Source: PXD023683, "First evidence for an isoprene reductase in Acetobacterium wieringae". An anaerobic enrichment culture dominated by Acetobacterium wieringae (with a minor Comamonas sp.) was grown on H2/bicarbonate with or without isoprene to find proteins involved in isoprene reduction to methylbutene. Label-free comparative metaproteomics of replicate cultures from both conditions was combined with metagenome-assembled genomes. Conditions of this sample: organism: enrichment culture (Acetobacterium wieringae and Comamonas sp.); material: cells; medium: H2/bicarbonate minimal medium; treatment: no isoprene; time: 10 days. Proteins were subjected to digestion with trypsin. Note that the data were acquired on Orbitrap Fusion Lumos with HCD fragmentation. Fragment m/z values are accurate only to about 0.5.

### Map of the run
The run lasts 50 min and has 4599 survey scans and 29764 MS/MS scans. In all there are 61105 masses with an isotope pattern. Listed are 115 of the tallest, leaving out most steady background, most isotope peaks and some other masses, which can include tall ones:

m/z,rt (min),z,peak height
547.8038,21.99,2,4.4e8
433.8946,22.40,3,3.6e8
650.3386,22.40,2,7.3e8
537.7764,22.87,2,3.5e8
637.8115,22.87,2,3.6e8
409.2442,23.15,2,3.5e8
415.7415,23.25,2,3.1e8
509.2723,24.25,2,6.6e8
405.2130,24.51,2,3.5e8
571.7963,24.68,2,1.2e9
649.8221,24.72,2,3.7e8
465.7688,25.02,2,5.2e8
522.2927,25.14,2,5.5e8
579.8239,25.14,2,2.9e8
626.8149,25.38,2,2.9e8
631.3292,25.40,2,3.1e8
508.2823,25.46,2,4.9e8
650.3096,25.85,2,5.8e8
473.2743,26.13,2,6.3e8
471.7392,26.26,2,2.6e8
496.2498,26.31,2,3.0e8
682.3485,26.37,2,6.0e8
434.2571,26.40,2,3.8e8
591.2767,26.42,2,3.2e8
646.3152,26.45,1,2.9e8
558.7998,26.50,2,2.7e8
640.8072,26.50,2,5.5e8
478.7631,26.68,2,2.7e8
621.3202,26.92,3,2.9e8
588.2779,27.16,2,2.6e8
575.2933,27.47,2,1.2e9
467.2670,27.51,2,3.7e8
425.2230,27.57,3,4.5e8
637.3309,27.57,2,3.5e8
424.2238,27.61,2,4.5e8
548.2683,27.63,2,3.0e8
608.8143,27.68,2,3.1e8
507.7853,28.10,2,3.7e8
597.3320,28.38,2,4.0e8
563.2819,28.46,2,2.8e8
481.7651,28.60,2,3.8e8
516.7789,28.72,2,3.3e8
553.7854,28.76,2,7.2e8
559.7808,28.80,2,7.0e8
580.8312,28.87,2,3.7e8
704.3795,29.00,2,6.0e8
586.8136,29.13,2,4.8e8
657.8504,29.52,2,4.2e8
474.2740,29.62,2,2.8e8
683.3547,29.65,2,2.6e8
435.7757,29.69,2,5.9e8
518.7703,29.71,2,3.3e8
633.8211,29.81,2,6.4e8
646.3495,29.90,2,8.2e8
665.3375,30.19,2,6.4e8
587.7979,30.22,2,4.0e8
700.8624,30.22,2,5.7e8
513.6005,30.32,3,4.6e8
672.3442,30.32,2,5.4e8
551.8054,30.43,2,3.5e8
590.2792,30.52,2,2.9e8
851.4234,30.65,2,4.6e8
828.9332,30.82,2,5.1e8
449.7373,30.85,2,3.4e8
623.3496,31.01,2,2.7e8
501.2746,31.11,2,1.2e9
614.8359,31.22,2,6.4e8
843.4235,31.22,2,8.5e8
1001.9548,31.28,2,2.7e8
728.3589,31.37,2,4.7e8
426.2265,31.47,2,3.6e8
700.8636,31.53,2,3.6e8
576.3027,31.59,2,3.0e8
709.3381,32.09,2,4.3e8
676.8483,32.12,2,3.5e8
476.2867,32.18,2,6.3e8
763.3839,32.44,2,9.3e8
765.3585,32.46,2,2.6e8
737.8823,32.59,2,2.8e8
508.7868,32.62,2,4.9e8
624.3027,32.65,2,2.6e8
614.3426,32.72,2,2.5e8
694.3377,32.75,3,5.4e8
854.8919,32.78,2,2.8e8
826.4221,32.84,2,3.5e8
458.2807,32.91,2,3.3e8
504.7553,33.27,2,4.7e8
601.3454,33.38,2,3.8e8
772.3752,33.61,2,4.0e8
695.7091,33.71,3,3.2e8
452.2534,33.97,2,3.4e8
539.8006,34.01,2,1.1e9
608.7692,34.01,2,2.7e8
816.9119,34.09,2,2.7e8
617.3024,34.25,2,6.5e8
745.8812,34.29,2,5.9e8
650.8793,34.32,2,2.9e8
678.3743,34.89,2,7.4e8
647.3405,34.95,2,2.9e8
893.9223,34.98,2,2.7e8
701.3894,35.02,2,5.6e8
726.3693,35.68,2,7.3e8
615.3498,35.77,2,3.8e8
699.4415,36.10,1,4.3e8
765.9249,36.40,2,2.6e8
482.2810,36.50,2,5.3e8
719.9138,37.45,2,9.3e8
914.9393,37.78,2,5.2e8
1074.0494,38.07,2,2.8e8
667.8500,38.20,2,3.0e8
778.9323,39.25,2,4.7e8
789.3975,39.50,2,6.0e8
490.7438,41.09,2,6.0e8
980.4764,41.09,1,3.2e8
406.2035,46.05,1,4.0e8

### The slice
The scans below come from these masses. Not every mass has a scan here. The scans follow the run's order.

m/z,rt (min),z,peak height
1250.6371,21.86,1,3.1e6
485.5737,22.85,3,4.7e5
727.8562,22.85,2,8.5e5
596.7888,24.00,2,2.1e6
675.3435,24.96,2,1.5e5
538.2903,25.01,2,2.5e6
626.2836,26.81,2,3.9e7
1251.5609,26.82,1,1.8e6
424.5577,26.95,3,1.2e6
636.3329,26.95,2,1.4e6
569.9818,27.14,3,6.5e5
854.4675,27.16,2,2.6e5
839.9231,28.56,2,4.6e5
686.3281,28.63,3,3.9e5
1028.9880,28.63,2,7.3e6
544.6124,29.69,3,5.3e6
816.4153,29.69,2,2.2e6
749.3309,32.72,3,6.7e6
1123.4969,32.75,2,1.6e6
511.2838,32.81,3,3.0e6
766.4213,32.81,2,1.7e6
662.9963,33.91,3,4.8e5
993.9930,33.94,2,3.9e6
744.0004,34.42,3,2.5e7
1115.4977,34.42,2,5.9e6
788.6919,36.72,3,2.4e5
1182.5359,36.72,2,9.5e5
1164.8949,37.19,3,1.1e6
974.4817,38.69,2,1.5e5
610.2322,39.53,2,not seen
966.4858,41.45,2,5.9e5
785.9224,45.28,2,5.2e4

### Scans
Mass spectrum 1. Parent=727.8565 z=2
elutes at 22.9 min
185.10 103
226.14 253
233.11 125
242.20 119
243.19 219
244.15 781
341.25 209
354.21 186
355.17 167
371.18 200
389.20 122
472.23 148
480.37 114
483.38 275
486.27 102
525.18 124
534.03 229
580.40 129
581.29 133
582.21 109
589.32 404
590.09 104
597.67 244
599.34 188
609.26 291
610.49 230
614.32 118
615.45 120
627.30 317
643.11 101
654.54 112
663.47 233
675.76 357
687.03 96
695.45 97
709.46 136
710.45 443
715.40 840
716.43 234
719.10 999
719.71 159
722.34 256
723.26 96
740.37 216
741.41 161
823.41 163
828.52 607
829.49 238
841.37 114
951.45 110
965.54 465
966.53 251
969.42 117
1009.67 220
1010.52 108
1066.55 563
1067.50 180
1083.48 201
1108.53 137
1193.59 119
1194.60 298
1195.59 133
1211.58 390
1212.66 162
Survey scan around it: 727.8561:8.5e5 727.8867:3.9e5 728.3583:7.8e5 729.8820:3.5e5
Call: EMQTHITQNQPK
Confidence: 99%
Assignments: 226.14 [y2-H2O], 233.11 [a2], 243.19 [b2-H2O], 244.15 [y2], 354.21 [y3-H2O], 371.18 [b3-H2O], 389.20 [b3], 472.23 [b4-H2O], 483.38 [y8²⁺], 486.27 [y4], 534.03 [y9²⁺], 599.34 [a5], 609.26 [b5-H2O], 614.32 [y5], 627.30 [b5], 663.47 [y11²⁺], 715.40 [y6], 716.43 [y6 isotope], 719.10 [parent-H2O²⁺], 722.34 [b6-H2O], 723.26 [b6-H2O isotope], 740.37 [b6], 823.41 [b7-H2O], 828.52 [y7], 829.49 [y7 isotope], 841.37 [b7], 951.45 [b8-H2O], 965.54 [y8], 966.53 [y8 isotope], 969.42 [b8], 1066.55 [y9], 1067.50 [y9 isotope], 1083.48 [b9], 1193.59 [b10-H2O], 1194.60 [y10], 1195.59 [y10 isotope], 1211.58 [b10], 1212.66 [b10 isotope]

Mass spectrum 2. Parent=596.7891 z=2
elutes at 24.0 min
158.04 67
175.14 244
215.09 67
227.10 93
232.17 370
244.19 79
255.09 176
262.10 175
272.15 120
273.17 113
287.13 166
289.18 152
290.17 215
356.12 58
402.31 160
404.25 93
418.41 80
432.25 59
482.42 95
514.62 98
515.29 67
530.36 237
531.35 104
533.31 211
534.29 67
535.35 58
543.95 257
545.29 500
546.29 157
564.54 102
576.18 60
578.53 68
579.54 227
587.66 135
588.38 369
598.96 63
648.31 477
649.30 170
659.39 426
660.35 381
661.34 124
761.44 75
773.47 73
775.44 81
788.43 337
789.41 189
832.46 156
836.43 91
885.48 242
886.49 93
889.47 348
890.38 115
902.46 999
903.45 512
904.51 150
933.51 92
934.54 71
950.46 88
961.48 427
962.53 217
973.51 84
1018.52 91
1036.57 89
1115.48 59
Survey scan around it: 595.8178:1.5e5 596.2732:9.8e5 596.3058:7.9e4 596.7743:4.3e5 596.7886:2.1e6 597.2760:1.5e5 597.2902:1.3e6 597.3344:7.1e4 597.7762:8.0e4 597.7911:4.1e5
Call: FRNDDLAEGR
Confidence: 99%
Assignments: 158.04 [y1-NH3], 175.14 [y1], 215.09 [y2-NH3], 232.17 [y2], 287.13 [b2-NH3], 418.41 [b3], 432.25 [y4], 515.29 [b4-H2O], 533.31 [b4], 534.29 [b4 isotope], 545.29 [y5], 546.29 [y5 isotope], 587.66 [parent-H2O²⁺], 648.31 [b5], 649.30 [b5 isotope], 660.35 [y6], 661.34 [y6 isotope], 761.44 [b6], 775.44 [y7], 832.46 [b7], 889.47 [y8], 890.38 [y8 isotope], 933.51 [a8], 961.48 [b8], 962.53 [b8 isotope], 1018.52 [b9]

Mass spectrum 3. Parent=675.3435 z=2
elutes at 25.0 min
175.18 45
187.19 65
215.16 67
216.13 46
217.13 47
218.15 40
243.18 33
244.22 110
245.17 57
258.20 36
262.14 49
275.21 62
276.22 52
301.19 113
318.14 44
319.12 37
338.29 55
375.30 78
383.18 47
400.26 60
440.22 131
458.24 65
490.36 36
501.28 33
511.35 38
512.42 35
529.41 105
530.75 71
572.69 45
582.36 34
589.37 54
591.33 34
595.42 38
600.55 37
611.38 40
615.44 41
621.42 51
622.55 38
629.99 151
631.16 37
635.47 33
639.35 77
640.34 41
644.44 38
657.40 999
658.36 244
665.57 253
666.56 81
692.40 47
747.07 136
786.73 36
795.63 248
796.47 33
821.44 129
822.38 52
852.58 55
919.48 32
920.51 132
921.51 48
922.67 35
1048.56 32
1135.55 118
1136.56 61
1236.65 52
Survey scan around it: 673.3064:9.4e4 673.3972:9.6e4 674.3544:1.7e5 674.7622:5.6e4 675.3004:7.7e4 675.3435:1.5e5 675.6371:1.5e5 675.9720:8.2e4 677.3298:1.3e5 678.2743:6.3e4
Call: ITSQVETTEVDK
Confidence: 99%
Assignments: 187.19 [a2], 215.16 [b2], 244.22 [y2-H2O], 262.14 [y2], 490.36 [y4], 501.28 [a5], 511.35 [b5-H2O], 529.41 [b5], 591.33 [y5], 692.40 [y6], 821.44 [y7], 822.38 [y7 isotope], 920.51 [y8], 921.51 [y8 isotope], 1048.56 [y9], 1135.55 [y10], 1136.56 [y10 isotope], 1236.65 [y11]

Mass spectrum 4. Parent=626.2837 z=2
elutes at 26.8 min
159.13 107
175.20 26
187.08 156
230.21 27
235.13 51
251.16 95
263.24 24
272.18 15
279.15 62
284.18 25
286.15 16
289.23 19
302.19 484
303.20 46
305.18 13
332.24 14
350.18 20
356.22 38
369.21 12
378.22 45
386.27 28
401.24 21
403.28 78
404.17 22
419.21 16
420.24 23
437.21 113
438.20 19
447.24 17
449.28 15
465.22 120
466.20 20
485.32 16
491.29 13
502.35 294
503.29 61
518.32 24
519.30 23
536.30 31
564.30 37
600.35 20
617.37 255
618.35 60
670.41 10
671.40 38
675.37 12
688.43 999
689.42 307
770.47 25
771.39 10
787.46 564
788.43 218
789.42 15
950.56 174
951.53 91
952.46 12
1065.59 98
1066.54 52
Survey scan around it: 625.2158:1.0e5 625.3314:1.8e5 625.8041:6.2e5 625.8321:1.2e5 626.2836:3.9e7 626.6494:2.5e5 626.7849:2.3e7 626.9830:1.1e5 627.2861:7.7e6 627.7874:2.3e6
Call: DADYVADVNNR
Confidence: 99%
Assignments: 159.13 [a2], 175.20 [y1], 187.08 [b2], 284.18 [b3-H2O], 289.23 [y2], 302.19 [b3], 386.27 [y3-NH3], 403.28 [y3], 404.17 [y3 isotope], 437.21 [a4], 447.24 [b4-H2O], 465.22 [b4], 466.20 [b4 isotope], 502.35 [y4], 503.29 [y4 isotope], 536.30 [a5], 564.30 [b5], 670.41 [y6-H2O], 671.40 [y6-NH3], 688.43 [y6], 689.42 [y6 isotope], 770.47 [y7-NH3], 771.39 [y7-NH3 isotope], 787.46 [y7], 788.43 [y7 isotope], 950.56 [y8], 951.53 [y8 isotope], 1065.59 [y9], 1066.54 [y9 isotope]

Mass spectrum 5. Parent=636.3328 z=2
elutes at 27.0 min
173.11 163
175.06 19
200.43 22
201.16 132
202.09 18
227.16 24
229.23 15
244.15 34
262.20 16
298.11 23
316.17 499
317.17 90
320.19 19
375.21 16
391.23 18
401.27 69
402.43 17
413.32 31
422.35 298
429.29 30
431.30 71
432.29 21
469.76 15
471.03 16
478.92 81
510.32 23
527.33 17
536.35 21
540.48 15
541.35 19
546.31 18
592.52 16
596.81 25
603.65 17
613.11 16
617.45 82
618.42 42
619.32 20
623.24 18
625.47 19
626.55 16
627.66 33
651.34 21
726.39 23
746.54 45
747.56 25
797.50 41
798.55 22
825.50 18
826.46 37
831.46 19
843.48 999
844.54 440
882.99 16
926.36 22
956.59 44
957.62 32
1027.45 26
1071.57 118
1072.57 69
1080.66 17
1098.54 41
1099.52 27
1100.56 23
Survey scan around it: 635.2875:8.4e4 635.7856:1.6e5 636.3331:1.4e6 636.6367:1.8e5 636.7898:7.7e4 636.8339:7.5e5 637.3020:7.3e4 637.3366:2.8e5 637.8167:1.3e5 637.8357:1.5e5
Call: SLDIPEADKQR
Confidence: 99%
Assignments: 173.11 [a2], 201.16 [b2], 298.11 [b3-H2O], 316.17 [b3], 401.27 [a4], 422.35 [y7²⁺], 429.29 [b4], 431.30 [y3], 432.29 [y3 isotope], 478.92 [y8²⁺], 536.35 [y9²⁺], 546.31 [y4], 617.45 [y5], 618.42 [y5 isotope], 726.39 [b7], 746.54 [y6], 747.56 [y6 isotope], 826.46 [y7-NH3], 843.48 [y7], 844.54 [y7 isotope], 956.59 [y8], 957.62 [y8 isotope], 1071.57 [y9], 1072.57 [y9 isotope]

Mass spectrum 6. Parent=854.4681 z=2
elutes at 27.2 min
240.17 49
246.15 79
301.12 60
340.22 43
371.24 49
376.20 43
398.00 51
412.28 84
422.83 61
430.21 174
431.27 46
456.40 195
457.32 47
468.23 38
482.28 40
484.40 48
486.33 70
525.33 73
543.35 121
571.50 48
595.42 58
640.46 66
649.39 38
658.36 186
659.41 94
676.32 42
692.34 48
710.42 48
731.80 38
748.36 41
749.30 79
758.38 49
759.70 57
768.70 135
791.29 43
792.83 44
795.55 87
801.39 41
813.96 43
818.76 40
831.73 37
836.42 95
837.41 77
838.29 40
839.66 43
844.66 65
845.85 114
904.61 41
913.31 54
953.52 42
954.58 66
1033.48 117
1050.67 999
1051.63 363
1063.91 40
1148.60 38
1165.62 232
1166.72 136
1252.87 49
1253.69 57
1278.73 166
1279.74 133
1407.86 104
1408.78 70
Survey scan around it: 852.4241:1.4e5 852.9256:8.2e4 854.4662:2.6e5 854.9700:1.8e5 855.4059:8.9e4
Call: ATKELDPTGPNQPIVK
Confidence: 99%
Assignments: 246.15 [y2], 301.12 [b3], 412.28 [b4-H2O], 430.21 [b4], 431.27 [b4 isotope], 456.40 [y4], 457.32 [y4 isotope], 525.33 [b5-H2O], 543.35 [b5], 640.46 [b6-H2O], 658.36 [b6], 659.41 [b6 isotope], 768.70 [y14²⁺], 795.55 [y7], 953.52 [y9], 1050.67 [y10], 1051.63 [y10 isotope], 1148.60 [y11-NH3], 1165.62 [y11], 1166.72 [y11 isotope], 1278.73 [y12], 1279.74 [y12 isotope], 1407.86 [y13], 1408.78 [y13 isotope]

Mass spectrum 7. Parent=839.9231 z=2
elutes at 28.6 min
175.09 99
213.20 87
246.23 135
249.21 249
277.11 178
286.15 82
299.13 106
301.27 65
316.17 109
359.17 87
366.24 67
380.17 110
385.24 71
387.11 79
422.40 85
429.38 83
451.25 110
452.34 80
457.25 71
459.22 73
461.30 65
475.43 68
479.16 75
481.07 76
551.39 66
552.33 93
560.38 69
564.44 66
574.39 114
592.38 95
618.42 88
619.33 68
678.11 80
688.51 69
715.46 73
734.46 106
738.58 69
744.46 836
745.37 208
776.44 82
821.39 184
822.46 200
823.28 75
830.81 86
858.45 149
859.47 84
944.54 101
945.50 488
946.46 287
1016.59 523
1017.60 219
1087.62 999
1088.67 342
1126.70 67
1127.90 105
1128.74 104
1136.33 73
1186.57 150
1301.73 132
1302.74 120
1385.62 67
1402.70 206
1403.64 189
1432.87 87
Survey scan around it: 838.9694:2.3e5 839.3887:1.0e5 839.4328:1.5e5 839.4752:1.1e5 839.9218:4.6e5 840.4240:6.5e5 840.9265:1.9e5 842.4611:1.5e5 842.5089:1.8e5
Call: IYTDVAASNPSSGQLR
Confidence: 99%
Assignments: 175.09 [y1], 249.21 [a2], 277.11 [b2], 475.43 [b4-H2O], 560.38 [y5], 564.44 [a5], 574.39 [b5-H2O], 592.38 [b5], 734.46 [b7], 744.46 [y7], 745.37 [y7 isotope], 821.39 [b8], 830.81 [parent-H2O²⁺], 858.45 [y8], 859.47 [y8 isotope], 945.50 [y9], 946.46 [y9 isotope], 1016.59 [y10], 1017.60 [y10 isotope], 1087.62 [y11], 1088.67 [y11 isotope], 1186.57 [y12], 1301.73 [y13], 1302.74 [y13 isotope], 1385.62 [y14-NH3], 1402.70 [y14], 1403.64 [y14 isotope]

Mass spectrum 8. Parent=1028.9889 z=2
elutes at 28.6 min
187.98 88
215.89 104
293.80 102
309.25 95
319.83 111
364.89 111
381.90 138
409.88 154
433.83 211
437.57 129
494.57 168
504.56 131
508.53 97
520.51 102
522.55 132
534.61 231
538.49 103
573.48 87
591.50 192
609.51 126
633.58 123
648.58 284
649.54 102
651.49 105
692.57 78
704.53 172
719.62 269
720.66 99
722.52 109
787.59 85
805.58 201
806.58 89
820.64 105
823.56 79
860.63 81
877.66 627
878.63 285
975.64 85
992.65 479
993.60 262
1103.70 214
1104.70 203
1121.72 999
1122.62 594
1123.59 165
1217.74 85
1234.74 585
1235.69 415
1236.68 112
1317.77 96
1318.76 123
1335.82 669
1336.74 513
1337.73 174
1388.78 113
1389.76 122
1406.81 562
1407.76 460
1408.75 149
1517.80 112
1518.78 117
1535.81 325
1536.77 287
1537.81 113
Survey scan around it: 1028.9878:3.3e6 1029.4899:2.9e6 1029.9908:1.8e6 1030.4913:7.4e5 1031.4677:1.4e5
Call: LTSGYEATIEDGTANTNTAK
Confidence: 99%
Assignments: 504.56 [b5-H2O], 522.55 [b5], 534.61 [y5], 633.58 [b6-H2O], 648.58 [y6], 649.54 [y6 isotope], 651.49 [b6], 704.53 [b7-H2O], 719.62 [y7], 720.66 [y7 isotope], 722.52 [b7], 805.58 [b8-H2O], 806.58 [b8-H2O isotope], 820.64 [y8], 823.56 [b8], 860.63 [y9-NH3], 877.66 [y9], 975.64 [y10-NH3], 992.65 [y10], 993.60 [y10 isotope], 1103.70 [y11-H2O], 1121.72 [y11], 1122.62 [y11 isotope], 1217.74 [y12-NH3], 1234.74 [y12], 1235.69 [y12 isotope], 1317.77 [y13-H2O], 1318.76 [y13-NH3], 1335.82 [y13], 1336.74 [y13 isotope], 1406.81 [y14], 1407.76 [y14 isotope], 1535.81 [y15], 1536.77 [y15 isotope]

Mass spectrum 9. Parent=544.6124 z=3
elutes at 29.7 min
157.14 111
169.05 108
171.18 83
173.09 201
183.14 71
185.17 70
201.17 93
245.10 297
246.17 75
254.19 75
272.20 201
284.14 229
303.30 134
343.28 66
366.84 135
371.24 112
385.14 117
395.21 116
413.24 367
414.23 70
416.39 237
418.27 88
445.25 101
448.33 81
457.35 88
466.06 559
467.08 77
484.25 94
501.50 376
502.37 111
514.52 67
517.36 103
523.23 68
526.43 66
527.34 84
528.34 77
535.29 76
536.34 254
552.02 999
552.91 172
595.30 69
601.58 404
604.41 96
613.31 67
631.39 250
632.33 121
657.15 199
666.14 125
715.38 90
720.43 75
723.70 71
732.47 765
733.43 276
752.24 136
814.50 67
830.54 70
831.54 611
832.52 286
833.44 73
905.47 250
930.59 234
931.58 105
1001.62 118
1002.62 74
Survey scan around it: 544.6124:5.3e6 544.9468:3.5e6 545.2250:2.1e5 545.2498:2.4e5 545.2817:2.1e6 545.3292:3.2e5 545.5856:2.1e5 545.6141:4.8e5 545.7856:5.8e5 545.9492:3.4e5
Call: EGDEVTAVVTNVDRK
Confidence: 99%
Assignments: 169.05 [b2-H2O], 284.14 [b3-H2O], 303.30 [y2], 366.84 [y6²⁺], 413.24 [b4-H2O], 414.23 [b4-H2O isotope], 416.39 [y7²⁺], 418.27 [y3], 466.06 [y8²⁺], 501.50 [y9²⁺ or b10²⁺], 517.36 [y4], 552.02 [y10²⁺], 601.58 [y11²⁺], 631.39 [y5], 632.33 [y5 isotope], 666.14 [y12²⁺], 715.38 [y6-NH3], 723.70 [y13²⁺], 732.47 [y6], 733.43 [y6 isotope], 752.24 [y14²⁺], 814.50 [y7-NH3], 831.54 [y7], 832.52 [y7 isotope], 930.59 [y8], 931.58 [y8 isotope], 1001.62 [y9 or b10]

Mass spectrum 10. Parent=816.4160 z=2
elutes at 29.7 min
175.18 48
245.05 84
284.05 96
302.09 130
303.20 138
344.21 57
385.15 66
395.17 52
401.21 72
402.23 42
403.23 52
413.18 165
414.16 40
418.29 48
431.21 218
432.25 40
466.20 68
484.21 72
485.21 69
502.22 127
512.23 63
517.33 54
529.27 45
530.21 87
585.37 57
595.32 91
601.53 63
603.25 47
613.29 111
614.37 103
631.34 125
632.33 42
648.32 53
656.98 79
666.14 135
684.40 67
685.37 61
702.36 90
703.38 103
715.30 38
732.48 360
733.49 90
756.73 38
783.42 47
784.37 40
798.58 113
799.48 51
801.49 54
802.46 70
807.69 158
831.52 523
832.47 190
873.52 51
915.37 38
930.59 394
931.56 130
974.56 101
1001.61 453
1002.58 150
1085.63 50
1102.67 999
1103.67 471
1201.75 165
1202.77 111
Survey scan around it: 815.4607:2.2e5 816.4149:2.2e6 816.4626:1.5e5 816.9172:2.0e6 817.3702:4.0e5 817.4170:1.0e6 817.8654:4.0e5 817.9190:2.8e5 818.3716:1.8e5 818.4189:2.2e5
The same neutral mass as scan 9, at another charge and at about the same time. The peaks in common include scan 9's y2, y3, y4, y6, y7, y8, y11²⁺ and y12²⁺.
Call: EGDEVTAVVTNVDRK
Confidence: 99%
Assignments: 284.05 [b3-H2O], 302.09 [b3], 303.20 [y2], 401.21 [y3-NH3], 403.23 [a4], 413.18 [b4-H2O], 418.29 [y3], 431.21 [b4], 432.25 [b4 isotope], 502.22 [a5], 512.23 [b5-H2O], 517.33 [y4], 530.21 [b5], 601.53 [y11²⁺], 603.25 [a6], 613.29 [b6-H2O], 631.34 [b6 or y5], 666.14 [y12²⁺], 684.40 [b7-H2O], 702.36 [b7], 732.48 [y6], 733.49 [y6 isotope], 783.42 [b8-H2O], 801.49 [b8], 807.69 [parent-H2O²⁺], 831.52 [y7], 832.47 [y7 isotope], 930.59 [y8], 931.56 [y8 isotope], 1001.61 [y9], 1002.58 [y9 isotope], 1085.63 [y10-NH3], 1102.67 [y10], 1103.67 [y10 isotope], 1201.75 [y11], 1202.77 [y11 isotope]

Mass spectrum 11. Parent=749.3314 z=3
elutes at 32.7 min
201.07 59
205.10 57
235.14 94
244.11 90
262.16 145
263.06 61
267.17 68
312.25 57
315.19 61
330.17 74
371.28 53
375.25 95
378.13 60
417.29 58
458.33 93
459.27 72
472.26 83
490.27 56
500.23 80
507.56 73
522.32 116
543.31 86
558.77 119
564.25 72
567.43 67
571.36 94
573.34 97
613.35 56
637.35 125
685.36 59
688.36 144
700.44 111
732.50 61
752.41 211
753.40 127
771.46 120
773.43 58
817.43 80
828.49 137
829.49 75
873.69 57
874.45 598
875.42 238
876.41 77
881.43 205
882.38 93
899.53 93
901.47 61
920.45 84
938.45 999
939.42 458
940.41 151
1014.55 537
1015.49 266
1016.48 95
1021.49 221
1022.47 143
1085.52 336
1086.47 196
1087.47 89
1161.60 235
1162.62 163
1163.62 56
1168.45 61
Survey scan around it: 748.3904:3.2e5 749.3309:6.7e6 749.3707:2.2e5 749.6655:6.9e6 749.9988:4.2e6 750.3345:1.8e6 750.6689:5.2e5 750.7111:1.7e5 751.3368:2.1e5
Call: LKEAEEAGADFFGEDDM(ox)IDK
Confidence: 99%
Assignments: 244.11 [y2-H2O], 262.16 [y2], 371.28 [b3], 375.25 [y3], 522.32 [y4], 543.31 [y9²⁺ or a5], 571.36 [b5], 637.35 [y5], 700.44 [b6], 752.41 [y6], 771.46 [b7], 828.49 [b8], 881.43 [y7], 882.38 [y7 isotope], 899.53 [b9], 920.45 [y8-H2O], 938.45 [y8], 939.42 [y8 isotope], 1014.55 [b10], 1015.49 [b10 isotope], 1085.52 [y9], 1086.47 [y9 isotope], 1161.60 [b11], 1162.62 [b11 isotope]

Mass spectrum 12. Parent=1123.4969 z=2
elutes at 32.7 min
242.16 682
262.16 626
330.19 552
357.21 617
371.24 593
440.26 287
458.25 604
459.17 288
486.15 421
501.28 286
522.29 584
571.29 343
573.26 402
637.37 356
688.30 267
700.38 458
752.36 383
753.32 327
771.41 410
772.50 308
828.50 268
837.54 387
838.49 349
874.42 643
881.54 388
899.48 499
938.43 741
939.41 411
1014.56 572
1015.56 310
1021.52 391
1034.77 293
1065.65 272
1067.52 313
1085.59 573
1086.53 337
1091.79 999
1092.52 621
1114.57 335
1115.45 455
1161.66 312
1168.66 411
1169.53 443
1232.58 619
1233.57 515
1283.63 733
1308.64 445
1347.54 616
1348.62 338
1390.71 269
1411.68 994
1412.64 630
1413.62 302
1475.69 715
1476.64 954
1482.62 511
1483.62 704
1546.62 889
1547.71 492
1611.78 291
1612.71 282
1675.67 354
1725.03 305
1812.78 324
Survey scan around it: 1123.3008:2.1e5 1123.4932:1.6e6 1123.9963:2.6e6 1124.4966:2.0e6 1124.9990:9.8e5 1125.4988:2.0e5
Same neutral mass as scan 11, in a different charge state and at about the same time. Recurring here: scan 11's b10, b11, y2, y4, y5, y6, y8 and y9.
Call: LKEAEEAGADFFGEDDM(ox)IDK
Confidence: 99%
Assignments: 242.16 [b2], 262.16 [y2], 371.24 [b3], 522.29 [y4], 571.29 [b5], 637.37 [y5], 700.38 [b6], 752.36 [y6], 771.41 [b7], 828.50 [b8], 881.54 [b9-H2O or y7], 899.48 [b9], 938.43 [y8], 939.41 [y8 isotope], 1014.56 [b10], 1015.56 [b10 isotope], 1085.59 [y9], 1086.53 [y9 isotope], 1114.57 [parent-H2O²⁺], 1161.66 [b11], 1232.58 [y10], 1233.57 [y10 isotope], 1308.64 [b12], 1347.54 [y11], 1348.62 [y11 isotope], 1475.69 [y13], 1546.62 [y14], 1547.71 [y14 isotope], 1675.67 [y15]

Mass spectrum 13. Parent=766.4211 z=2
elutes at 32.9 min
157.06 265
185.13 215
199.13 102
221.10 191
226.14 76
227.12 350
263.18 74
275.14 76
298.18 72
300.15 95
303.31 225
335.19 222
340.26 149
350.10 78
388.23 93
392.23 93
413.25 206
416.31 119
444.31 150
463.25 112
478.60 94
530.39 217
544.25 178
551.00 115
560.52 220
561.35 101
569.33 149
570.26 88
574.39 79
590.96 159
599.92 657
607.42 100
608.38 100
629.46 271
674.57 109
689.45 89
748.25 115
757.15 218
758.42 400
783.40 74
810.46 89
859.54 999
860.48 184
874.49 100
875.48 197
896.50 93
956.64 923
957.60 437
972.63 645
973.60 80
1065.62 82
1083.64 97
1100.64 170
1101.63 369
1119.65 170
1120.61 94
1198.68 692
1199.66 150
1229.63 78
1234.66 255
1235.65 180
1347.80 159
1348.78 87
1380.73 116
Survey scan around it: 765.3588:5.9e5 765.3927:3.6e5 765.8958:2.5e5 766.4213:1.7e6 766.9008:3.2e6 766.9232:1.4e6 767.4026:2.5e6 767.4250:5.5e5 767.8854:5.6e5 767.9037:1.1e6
Call: AILDYPAVDADLKK
Confidence: 99%
Assignments: 157.06 [a2], 185.13 [b2], 275.14 [y2], 298.18 [b3], 388.23 [y3], 413.25 [b4], 560.52 [y10²⁺], 574.39 [y5], 674.57 [y12²⁺], 689.45 [y6], 859.54 [y8], 860.48 [y8 isotope], 956.64 [y9], 957.60 [y9 isotope], 1101.63 [y10-H2O], 1119.65 [y10], 1120.61 [y10 isotope], 1229.63 [a12], 1234.66 [y11], 1235.65 [y11 isotope], 1347.80 [y12], 1348.78 [y12 isotope]

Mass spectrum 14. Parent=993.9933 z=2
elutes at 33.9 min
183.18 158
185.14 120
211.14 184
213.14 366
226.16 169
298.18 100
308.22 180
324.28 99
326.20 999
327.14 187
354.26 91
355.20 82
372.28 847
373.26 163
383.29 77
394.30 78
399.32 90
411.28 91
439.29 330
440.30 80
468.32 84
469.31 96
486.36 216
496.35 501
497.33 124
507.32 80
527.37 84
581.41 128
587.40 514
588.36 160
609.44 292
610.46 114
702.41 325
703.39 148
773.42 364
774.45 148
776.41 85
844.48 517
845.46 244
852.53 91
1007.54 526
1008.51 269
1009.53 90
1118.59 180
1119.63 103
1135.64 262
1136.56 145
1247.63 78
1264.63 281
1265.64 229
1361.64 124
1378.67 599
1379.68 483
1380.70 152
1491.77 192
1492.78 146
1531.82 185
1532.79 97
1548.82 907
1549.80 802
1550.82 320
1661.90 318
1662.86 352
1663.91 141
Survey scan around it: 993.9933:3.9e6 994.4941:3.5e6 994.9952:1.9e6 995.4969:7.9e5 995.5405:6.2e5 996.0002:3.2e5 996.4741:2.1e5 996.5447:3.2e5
Call: DPILGLNEQYAADTNPQK
Confidence: 99%
Assignments: 185.14 [a2], 213.14 [b2], 298.18 [a3], 308.22 [b3-H2O], 326.20 [b3], 354.26 [y3-H2O], 372.28 [y3], 373.26 [y3 isotope], 411.28 [a4], 439.29 [b4], 440.30 [b4 isotope], 468.32 [a5 or y4-H2O], 469.31 [y4-NH3], 486.36 [y4], 496.35 [b5], 497.33 [b5 isotope], 581.41 [a6], 587.40 [y5], 588.36 [y5 isotope], 609.44 [b6], 610.46 [b6 isotope], 702.41 [y6], 703.39 [y6 isotope], 773.42 [y7], 774.45 [y7 isotope], 844.48 [y8], 845.46 [y8 isotope], 852.53 [b8], 1007.54 [y9], 1008.51 [y9 isotope], 1118.59 [y10-NH3], 1119.63 [y10-NH3 isotope], 1135.64 [y10], 1136.56 [y10 isotope], 1247.63 [y11-NH3], 1264.63 [y11], 1265.64 [y11 isotope], 1361.64 [y12-NH3], 1378.67 [y12], 1379.68 [y12 isotope], 1491.77 [y13], 1492.78 [y13 isotope], 1531.82 [y14-NH3], 1532.79 [y14-NH3 isotope], 1548.82 [y14], 1549.80 [y14 isotope], 1661.90 [y15], 1662.86 [y15 isotope]

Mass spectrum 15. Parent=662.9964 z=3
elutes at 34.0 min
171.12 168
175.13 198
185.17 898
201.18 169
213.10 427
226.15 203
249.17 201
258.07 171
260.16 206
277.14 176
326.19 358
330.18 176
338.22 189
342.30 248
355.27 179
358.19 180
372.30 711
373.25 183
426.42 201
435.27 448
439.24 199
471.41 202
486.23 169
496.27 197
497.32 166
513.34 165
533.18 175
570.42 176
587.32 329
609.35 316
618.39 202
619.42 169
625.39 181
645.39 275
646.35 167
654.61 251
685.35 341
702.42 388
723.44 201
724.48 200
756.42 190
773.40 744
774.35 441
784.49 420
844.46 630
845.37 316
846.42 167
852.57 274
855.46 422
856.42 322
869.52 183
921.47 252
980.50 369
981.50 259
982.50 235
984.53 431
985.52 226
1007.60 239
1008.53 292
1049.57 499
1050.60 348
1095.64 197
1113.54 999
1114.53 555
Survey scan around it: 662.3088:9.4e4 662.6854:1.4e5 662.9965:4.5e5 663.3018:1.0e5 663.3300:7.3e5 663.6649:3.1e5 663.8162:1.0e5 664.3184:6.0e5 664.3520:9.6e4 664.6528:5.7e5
Same neutral mass as scan 14, in a different charge state and at about the same time. Recurring here: scan 14's b8, y3, y4, y5, y6, y7, y8 and y9.
Call: DPILGLNEQYAADTNPQK
Confidence: 99%
Assignments: 185.17 [a2], 213.10 [b2], 326.19 [b3], 372.30 [y3], 373.25 [y3 isotope], 439.24 [b4], 486.23 [y4], 496.27 [b5], 587.32 [y5], 609.35 [b6], 685.35 [y6-NH3], 702.42 [y6], 723.44 [b7], 773.40 [y7], 774.35 [y7 isotope], 844.46 [y8], 845.37 [y8 isotope], 852.57 [b8], 980.50 [b9], 981.50 [b9 isotope], 1007.60 [y9]

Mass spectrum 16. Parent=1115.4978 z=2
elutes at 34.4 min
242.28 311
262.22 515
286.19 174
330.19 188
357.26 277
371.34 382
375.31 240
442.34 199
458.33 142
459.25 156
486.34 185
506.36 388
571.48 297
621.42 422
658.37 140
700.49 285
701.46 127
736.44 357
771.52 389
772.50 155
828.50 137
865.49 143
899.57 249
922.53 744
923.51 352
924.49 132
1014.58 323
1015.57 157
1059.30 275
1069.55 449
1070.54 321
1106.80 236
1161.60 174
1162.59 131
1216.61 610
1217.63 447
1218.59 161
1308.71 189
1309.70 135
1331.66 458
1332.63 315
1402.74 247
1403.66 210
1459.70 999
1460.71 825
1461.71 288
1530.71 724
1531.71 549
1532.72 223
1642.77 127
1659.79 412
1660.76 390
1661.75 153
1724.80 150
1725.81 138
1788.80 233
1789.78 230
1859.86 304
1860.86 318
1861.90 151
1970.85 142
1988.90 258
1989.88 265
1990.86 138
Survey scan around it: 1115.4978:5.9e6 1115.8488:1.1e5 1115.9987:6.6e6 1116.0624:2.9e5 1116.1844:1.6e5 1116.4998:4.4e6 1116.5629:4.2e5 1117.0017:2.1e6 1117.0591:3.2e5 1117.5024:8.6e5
Compared with scan 11, the neutral mass is about 15.99 Da lighter. Recurring here: scan 11's b6, b7, b8, b9, b10, b11, y2 and y3. Shifted by that mass: that scan's y4 to 506.36, y5 to 621.42, y6 to 736.44, y7 to 865.49, y8 to 922.53.
Call: LKEAEEAGADFFGEDDMIDK
Confidence: 99%
Assignments: 242.28 [b2], 262.22 [y2], 357.26 [y3-H2O], 371.34 [b3], 375.31 [y3], 442.34 [b4], 506.36 [y4], 571.48 [b5], 621.42 [y5], 700.49 [b6], 701.46 [b6 isotope], 736.44 [y6], 771.52 [b7], 772.50 [b7 isotope], 828.50 [b8], 865.49 [y7], 899.57 [b9], 922.53 [y8], 923.51 [y8 isotope], 1014.58 [b10], 1015.57 [b10 isotope], 1059.30 [y19²⁺], 1069.55 [y9], 1070.54 [y9 isotope], 1106.80 [parent-H2O²⁺], 1161.60 [b11], 1162.59 [b11 isotope], 1216.61 [y10], 1217.63 [y10 isotope], 1308.71 [b12], 1309.70 [b12 isotope], 1331.66 [y11], 1332.63 [y11 isotope], 1402.74 [y12], 1403.66 [y12 isotope], 1459.70 [y13], 1460.71 [y13 isotope], 1530.71 [y14], 1531.71 [y14 isotope], 1642.77 [y15-NH3], 1659.79 [y15], 1660.76 [y15 isotope], 1724.80 [b16], 1725.81 [b16 isotope], 1788.80 [y16], 1789.78 [y16 isotope], 1859.86 [y17], 1860.86 [y17 isotope], 1970.85 [y18-H2O], 1988.90 [y18], 1989.88 [y18 isotope]

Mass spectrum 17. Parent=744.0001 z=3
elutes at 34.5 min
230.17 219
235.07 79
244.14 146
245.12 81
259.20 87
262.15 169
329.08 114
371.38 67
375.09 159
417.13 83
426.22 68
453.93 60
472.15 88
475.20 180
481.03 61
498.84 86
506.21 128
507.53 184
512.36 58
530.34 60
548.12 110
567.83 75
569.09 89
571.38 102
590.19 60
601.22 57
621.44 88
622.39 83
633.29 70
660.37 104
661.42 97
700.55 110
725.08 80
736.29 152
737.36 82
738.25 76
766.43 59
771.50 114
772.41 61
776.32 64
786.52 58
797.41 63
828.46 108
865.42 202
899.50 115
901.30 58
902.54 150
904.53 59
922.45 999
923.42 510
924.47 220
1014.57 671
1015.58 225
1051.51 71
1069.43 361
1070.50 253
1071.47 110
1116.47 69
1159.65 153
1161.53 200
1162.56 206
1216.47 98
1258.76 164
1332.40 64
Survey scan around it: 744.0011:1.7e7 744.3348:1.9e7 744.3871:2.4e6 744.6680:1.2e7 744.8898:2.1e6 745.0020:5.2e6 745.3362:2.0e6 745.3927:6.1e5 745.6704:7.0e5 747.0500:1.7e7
Same neutral mass as scan 16, at another charge and at about the same time. Recurring here: that scan's y3, y4, y5, y6, y7, y8, y9 and y10.
Call: LKEAEEAGADFFGEDDMIDK
Confidence: 99%
Assignments: 244.14 [y2-H2O], 262.15 [y2], 371.38 [b3], 375.09 [y3], 498.84 [b10-H2O²⁺], 506.21 [y4], 571.38 [b5], 621.44 [y5], 700.55 [b6 or y19-H2O³⁺], 736.29 [y6], 737.36 [y6 isotope], 771.50 [b7], 772.41 [b7 isotope], 828.46 [b8], 865.42 [y7], 899.50 [b9], 904.53 [y8-H2O], 922.45 [y8], 923.42 [y8 isotope], 1014.57 [b10], 1015.58 [b10 isotope], 1051.51 [y9-H2O], 1069.43 [y9], 1070.50 [y9 isotope], 1161.53 [b11], 1216.47 [y10]

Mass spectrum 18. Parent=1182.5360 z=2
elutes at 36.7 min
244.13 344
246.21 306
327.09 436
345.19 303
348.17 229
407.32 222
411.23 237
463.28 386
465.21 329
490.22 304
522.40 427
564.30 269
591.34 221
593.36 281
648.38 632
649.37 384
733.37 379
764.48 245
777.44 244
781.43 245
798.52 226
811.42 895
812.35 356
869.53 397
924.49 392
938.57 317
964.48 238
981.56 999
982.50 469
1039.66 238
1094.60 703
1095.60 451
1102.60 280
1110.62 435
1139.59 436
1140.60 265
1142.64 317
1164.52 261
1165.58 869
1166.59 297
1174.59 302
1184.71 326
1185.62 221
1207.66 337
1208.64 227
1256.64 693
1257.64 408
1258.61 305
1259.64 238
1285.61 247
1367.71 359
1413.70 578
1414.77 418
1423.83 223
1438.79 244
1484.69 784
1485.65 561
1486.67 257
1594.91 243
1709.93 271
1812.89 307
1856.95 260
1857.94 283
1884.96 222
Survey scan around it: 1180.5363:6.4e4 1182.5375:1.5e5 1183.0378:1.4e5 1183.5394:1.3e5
Call: NETYFDGNSEILGLYGQN(deam)GSGK
Confidence: 98%
Assignments: 244.13 [b2], 327.09 [b3-H2O], 345.19 [b3], 348.17 [y4], 463.28 [y5], 490.22 [b4-H2O], 591.34 [y6], 648.38 [y7], 811.42 [y8], 812.35 [y8 isotope], 924.49 [y9], 964.48 [y10-NH3], 981.56 [y10], 982.50 [y10 isotope], 1094.60 [y11], 1095.60 [y11 isotope], 1207.66 [y12], 1208.64 [y12 isotope], 1423.83 [y14], 1594.91 [y16], 1709.93 [y17], 1856.95 [y18], 1857.94 [y18 isotope], 1884.96 [b17-NH3]

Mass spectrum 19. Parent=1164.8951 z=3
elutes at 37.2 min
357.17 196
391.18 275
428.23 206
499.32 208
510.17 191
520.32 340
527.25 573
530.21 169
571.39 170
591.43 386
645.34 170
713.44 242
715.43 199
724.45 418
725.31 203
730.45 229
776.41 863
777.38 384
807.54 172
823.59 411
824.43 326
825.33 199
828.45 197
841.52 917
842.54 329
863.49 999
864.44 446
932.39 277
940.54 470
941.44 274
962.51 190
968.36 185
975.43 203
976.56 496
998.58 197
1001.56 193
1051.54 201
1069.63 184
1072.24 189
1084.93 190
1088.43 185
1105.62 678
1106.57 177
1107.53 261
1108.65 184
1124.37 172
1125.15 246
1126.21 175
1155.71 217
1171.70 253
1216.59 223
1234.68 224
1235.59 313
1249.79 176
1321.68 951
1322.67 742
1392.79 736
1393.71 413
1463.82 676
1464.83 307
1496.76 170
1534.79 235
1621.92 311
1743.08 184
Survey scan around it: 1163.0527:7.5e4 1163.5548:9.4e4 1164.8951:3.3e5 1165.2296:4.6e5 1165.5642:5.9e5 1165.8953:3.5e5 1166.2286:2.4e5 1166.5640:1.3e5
Call: GIEQVSQVVQTNSATAEESAAASEELSGQAEMLK
Confidence: 95%
Assignments: 391.18 [y3], 428.23 [b4], 499.32 [a5], 520.32 [y4], 527.25 [b5], 591.43 [y5], 724.45 [b7-H2O], 725.31 [b7-H2O isotope], 776.41 [y7], 777.38 [y7 isotope], 807.54 [b16²⁺], 841.52 [b8], 842.54 [b8 isotope], 863.49 [y8], 864.44 [y8 isotope], 940.54 [b9 or y18²⁺], 976.56 [y9], 1105.62 [y10], 1106.57 [y10 isotope], 1216.59 [y11-H2O], 1234.68 [y11], 1321.68 [y12], 1322.67 [y12 isotope], 1392.79 [y13], 1393.71 [y13 isotope], 1463.82 [y14], 1464.83 [y14 isotope], 1534.79 [y15], 1621.92 [y16]

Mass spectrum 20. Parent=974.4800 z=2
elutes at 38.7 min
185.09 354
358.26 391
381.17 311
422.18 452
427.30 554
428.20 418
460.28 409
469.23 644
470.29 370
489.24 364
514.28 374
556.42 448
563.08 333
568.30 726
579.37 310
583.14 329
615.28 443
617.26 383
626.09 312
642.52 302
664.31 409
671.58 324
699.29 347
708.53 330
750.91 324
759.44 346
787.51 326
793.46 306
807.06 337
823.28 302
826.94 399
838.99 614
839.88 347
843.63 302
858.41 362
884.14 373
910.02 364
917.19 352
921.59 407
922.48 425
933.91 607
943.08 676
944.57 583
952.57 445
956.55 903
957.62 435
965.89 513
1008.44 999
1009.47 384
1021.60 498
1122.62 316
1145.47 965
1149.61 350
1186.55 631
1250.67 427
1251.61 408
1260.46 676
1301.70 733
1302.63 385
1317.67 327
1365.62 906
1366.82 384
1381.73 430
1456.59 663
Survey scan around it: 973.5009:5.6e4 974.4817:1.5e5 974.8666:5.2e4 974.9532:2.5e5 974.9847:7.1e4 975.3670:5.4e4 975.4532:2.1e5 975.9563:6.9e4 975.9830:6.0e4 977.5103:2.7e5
Call: ALSPTIDEISQELEAGM(ox)K
Confidence: 99%
Assignments: 185.09 [b2], 422.18 [y4], 583.14 [b6], 626.09 [y11²⁺], 664.31 [y6], 793.46 [y7], 838.99 [y15²⁺], 921.59 [y8], 965.89 [parent-H2O²⁺], 1008.44 [y9], 1009.47 [y9 isotope], 1250.67 [y11], 1251.61 [y11 isotope], 1365.62 [y12], 1366.82 [y12 isotope]

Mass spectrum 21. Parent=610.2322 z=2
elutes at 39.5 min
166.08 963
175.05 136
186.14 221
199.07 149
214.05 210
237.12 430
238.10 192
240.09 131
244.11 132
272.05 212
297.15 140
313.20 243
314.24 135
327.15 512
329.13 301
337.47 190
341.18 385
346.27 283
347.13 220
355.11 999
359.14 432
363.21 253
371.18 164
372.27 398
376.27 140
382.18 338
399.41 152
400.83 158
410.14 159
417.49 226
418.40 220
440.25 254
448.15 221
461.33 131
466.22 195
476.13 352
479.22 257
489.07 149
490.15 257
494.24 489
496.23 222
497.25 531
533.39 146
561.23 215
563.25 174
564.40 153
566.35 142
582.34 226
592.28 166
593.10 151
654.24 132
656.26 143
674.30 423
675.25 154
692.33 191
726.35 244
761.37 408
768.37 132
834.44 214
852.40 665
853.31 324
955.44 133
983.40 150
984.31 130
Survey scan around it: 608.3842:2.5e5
Call: unknown

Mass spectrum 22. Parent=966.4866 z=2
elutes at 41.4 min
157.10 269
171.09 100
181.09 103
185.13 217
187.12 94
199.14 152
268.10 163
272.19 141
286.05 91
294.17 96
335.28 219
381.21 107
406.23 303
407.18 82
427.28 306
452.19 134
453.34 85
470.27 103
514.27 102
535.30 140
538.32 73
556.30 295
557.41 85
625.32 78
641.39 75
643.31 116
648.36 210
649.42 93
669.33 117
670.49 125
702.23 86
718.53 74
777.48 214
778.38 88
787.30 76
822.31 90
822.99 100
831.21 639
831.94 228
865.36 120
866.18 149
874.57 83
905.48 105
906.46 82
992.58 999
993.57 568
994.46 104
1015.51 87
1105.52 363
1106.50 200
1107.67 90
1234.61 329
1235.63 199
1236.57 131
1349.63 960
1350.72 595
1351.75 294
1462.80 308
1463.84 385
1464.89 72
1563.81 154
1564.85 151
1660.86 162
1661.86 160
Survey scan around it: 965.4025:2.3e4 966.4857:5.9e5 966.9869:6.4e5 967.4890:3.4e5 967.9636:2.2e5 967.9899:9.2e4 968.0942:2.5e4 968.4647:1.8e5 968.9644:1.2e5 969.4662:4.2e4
Against scan 20, the neutral mass is about 15.99 Da lighter. Recurring here: scan 20's b2. Shifted by that mass: scan 20's y4 to 406.23, y6 to 648.36, y7 to 777.48, y8 to 905.48, y9 to 992.58.
Call: ALSPTIDEISQELEAGMK
Confidence: 99%
Assignments: 157.10 [a2], 185.13 [b2], 272.19 [b3], 335.28 [y3], 406.23 [y4], 407.18 [y4 isotope], 452.19 [b5-H2O], 470.27 [b5], 535.30 [y5], 648.36 [y6], 649.42 [y6 isotope], 670.49 [a7], 777.48 [y7], 778.38 [y7 isotope], 831.21 [y15²⁺], 874.57 [y16²⁺], 905.48 [y8], 992.58 [y9], 993.57 [y9 isotope], 1105.52 [y10], 1106.50 [y10 isotope], 1234.61 [y11], 1235.63 [y11 isotope], 1349.63 [y12], 1350.72 [y12 isotope], 1462.80 [y13], 1563.81 [y14], 1564.85 [y14 isotope], 1660.86 [y15], 1661.86 [y15 isotope]

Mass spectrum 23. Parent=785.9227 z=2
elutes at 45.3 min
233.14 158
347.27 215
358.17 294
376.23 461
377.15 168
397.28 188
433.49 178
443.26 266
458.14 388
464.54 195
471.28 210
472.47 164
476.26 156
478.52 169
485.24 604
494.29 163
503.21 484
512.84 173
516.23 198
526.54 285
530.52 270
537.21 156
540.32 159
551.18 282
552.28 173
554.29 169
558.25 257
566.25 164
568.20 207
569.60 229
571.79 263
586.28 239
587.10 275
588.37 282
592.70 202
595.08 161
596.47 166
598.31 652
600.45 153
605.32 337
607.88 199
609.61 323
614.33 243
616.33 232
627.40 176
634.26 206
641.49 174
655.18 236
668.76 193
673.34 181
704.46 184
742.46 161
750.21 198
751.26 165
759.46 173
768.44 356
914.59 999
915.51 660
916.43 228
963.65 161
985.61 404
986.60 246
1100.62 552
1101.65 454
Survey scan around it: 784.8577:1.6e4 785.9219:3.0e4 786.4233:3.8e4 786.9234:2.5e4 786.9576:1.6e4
Call: (pyro)-QVFLDAPLVEESLK
Confidence: 99%
Assignments: 347.27 [y3], 358.17 [b3], 443.26 [a4], 471.28 [b4], 476.26 [y4], 558.25 [a5], 568.20 [b5-H2O], 586.28 [b5], 605.32 [y5], 704.46 [y6], 914.59 [y8], 915.51 [y8 isotope], 985.61 [y9], 986.60 [y9 isotope], 1100.62 [y10], 1101.65 [y10 isotope]

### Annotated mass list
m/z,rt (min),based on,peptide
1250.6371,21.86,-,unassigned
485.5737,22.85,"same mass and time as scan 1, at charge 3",EMQTHITQNQPK
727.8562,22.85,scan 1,EMQTHITQNQPK
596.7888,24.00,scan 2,FRNDDLAEGR
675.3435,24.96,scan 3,ITSQVETTEVDK
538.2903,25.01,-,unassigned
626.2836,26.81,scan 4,DADYVADVNNR
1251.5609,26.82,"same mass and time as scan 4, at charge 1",DADYVADVNNR
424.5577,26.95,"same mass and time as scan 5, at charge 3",SLDIPEADKQR
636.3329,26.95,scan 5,SLDIPEADKQR
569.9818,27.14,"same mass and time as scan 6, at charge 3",ATKELDPTGPNQPIVK
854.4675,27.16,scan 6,ATKELDPTGPNQPIVK
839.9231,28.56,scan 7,IYTDVAASNPSSGQLR
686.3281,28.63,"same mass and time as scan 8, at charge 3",LTSGYEATIEDGTANTNTAK
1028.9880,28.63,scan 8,LTSGYEATIEDGTANTNTAK
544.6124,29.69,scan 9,EGDEVTAVVTNVDRK
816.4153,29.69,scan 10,EGDEVTAVVTNVDRK
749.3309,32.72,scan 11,LKEAEEAGADFFGEDDM(ox)IDK
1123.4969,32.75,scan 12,LKEAEEAGADFFGEDDM(ox)IDK
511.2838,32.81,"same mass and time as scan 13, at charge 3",AILDYPAVDADLKK
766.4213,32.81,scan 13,AILDYPAVDADLKK
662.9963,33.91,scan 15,DPILGLNEQYAADTNPQK
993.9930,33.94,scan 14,DPILGLNEQYAADTNPQK
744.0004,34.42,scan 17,LKEAEEAGADFFGEDDMIDK
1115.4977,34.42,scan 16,LKEAEEAGADFFGEDDMIDK
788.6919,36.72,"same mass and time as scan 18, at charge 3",NETYFDGNSEILGLYGQN(deam)GSGK
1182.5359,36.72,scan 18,NETYFDGNSEILGLYGQN(deam)GSGK
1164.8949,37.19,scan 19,GIEQVSQVVQTNSATAEESAAASEELSGQAEMLK
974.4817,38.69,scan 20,ALSPTIDEISQELEAGM(ox)K
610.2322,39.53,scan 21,unassigned
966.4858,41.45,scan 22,ALSPTIDEISQELEAGMK
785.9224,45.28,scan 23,(pyro)-QVFLDAPLVEESLK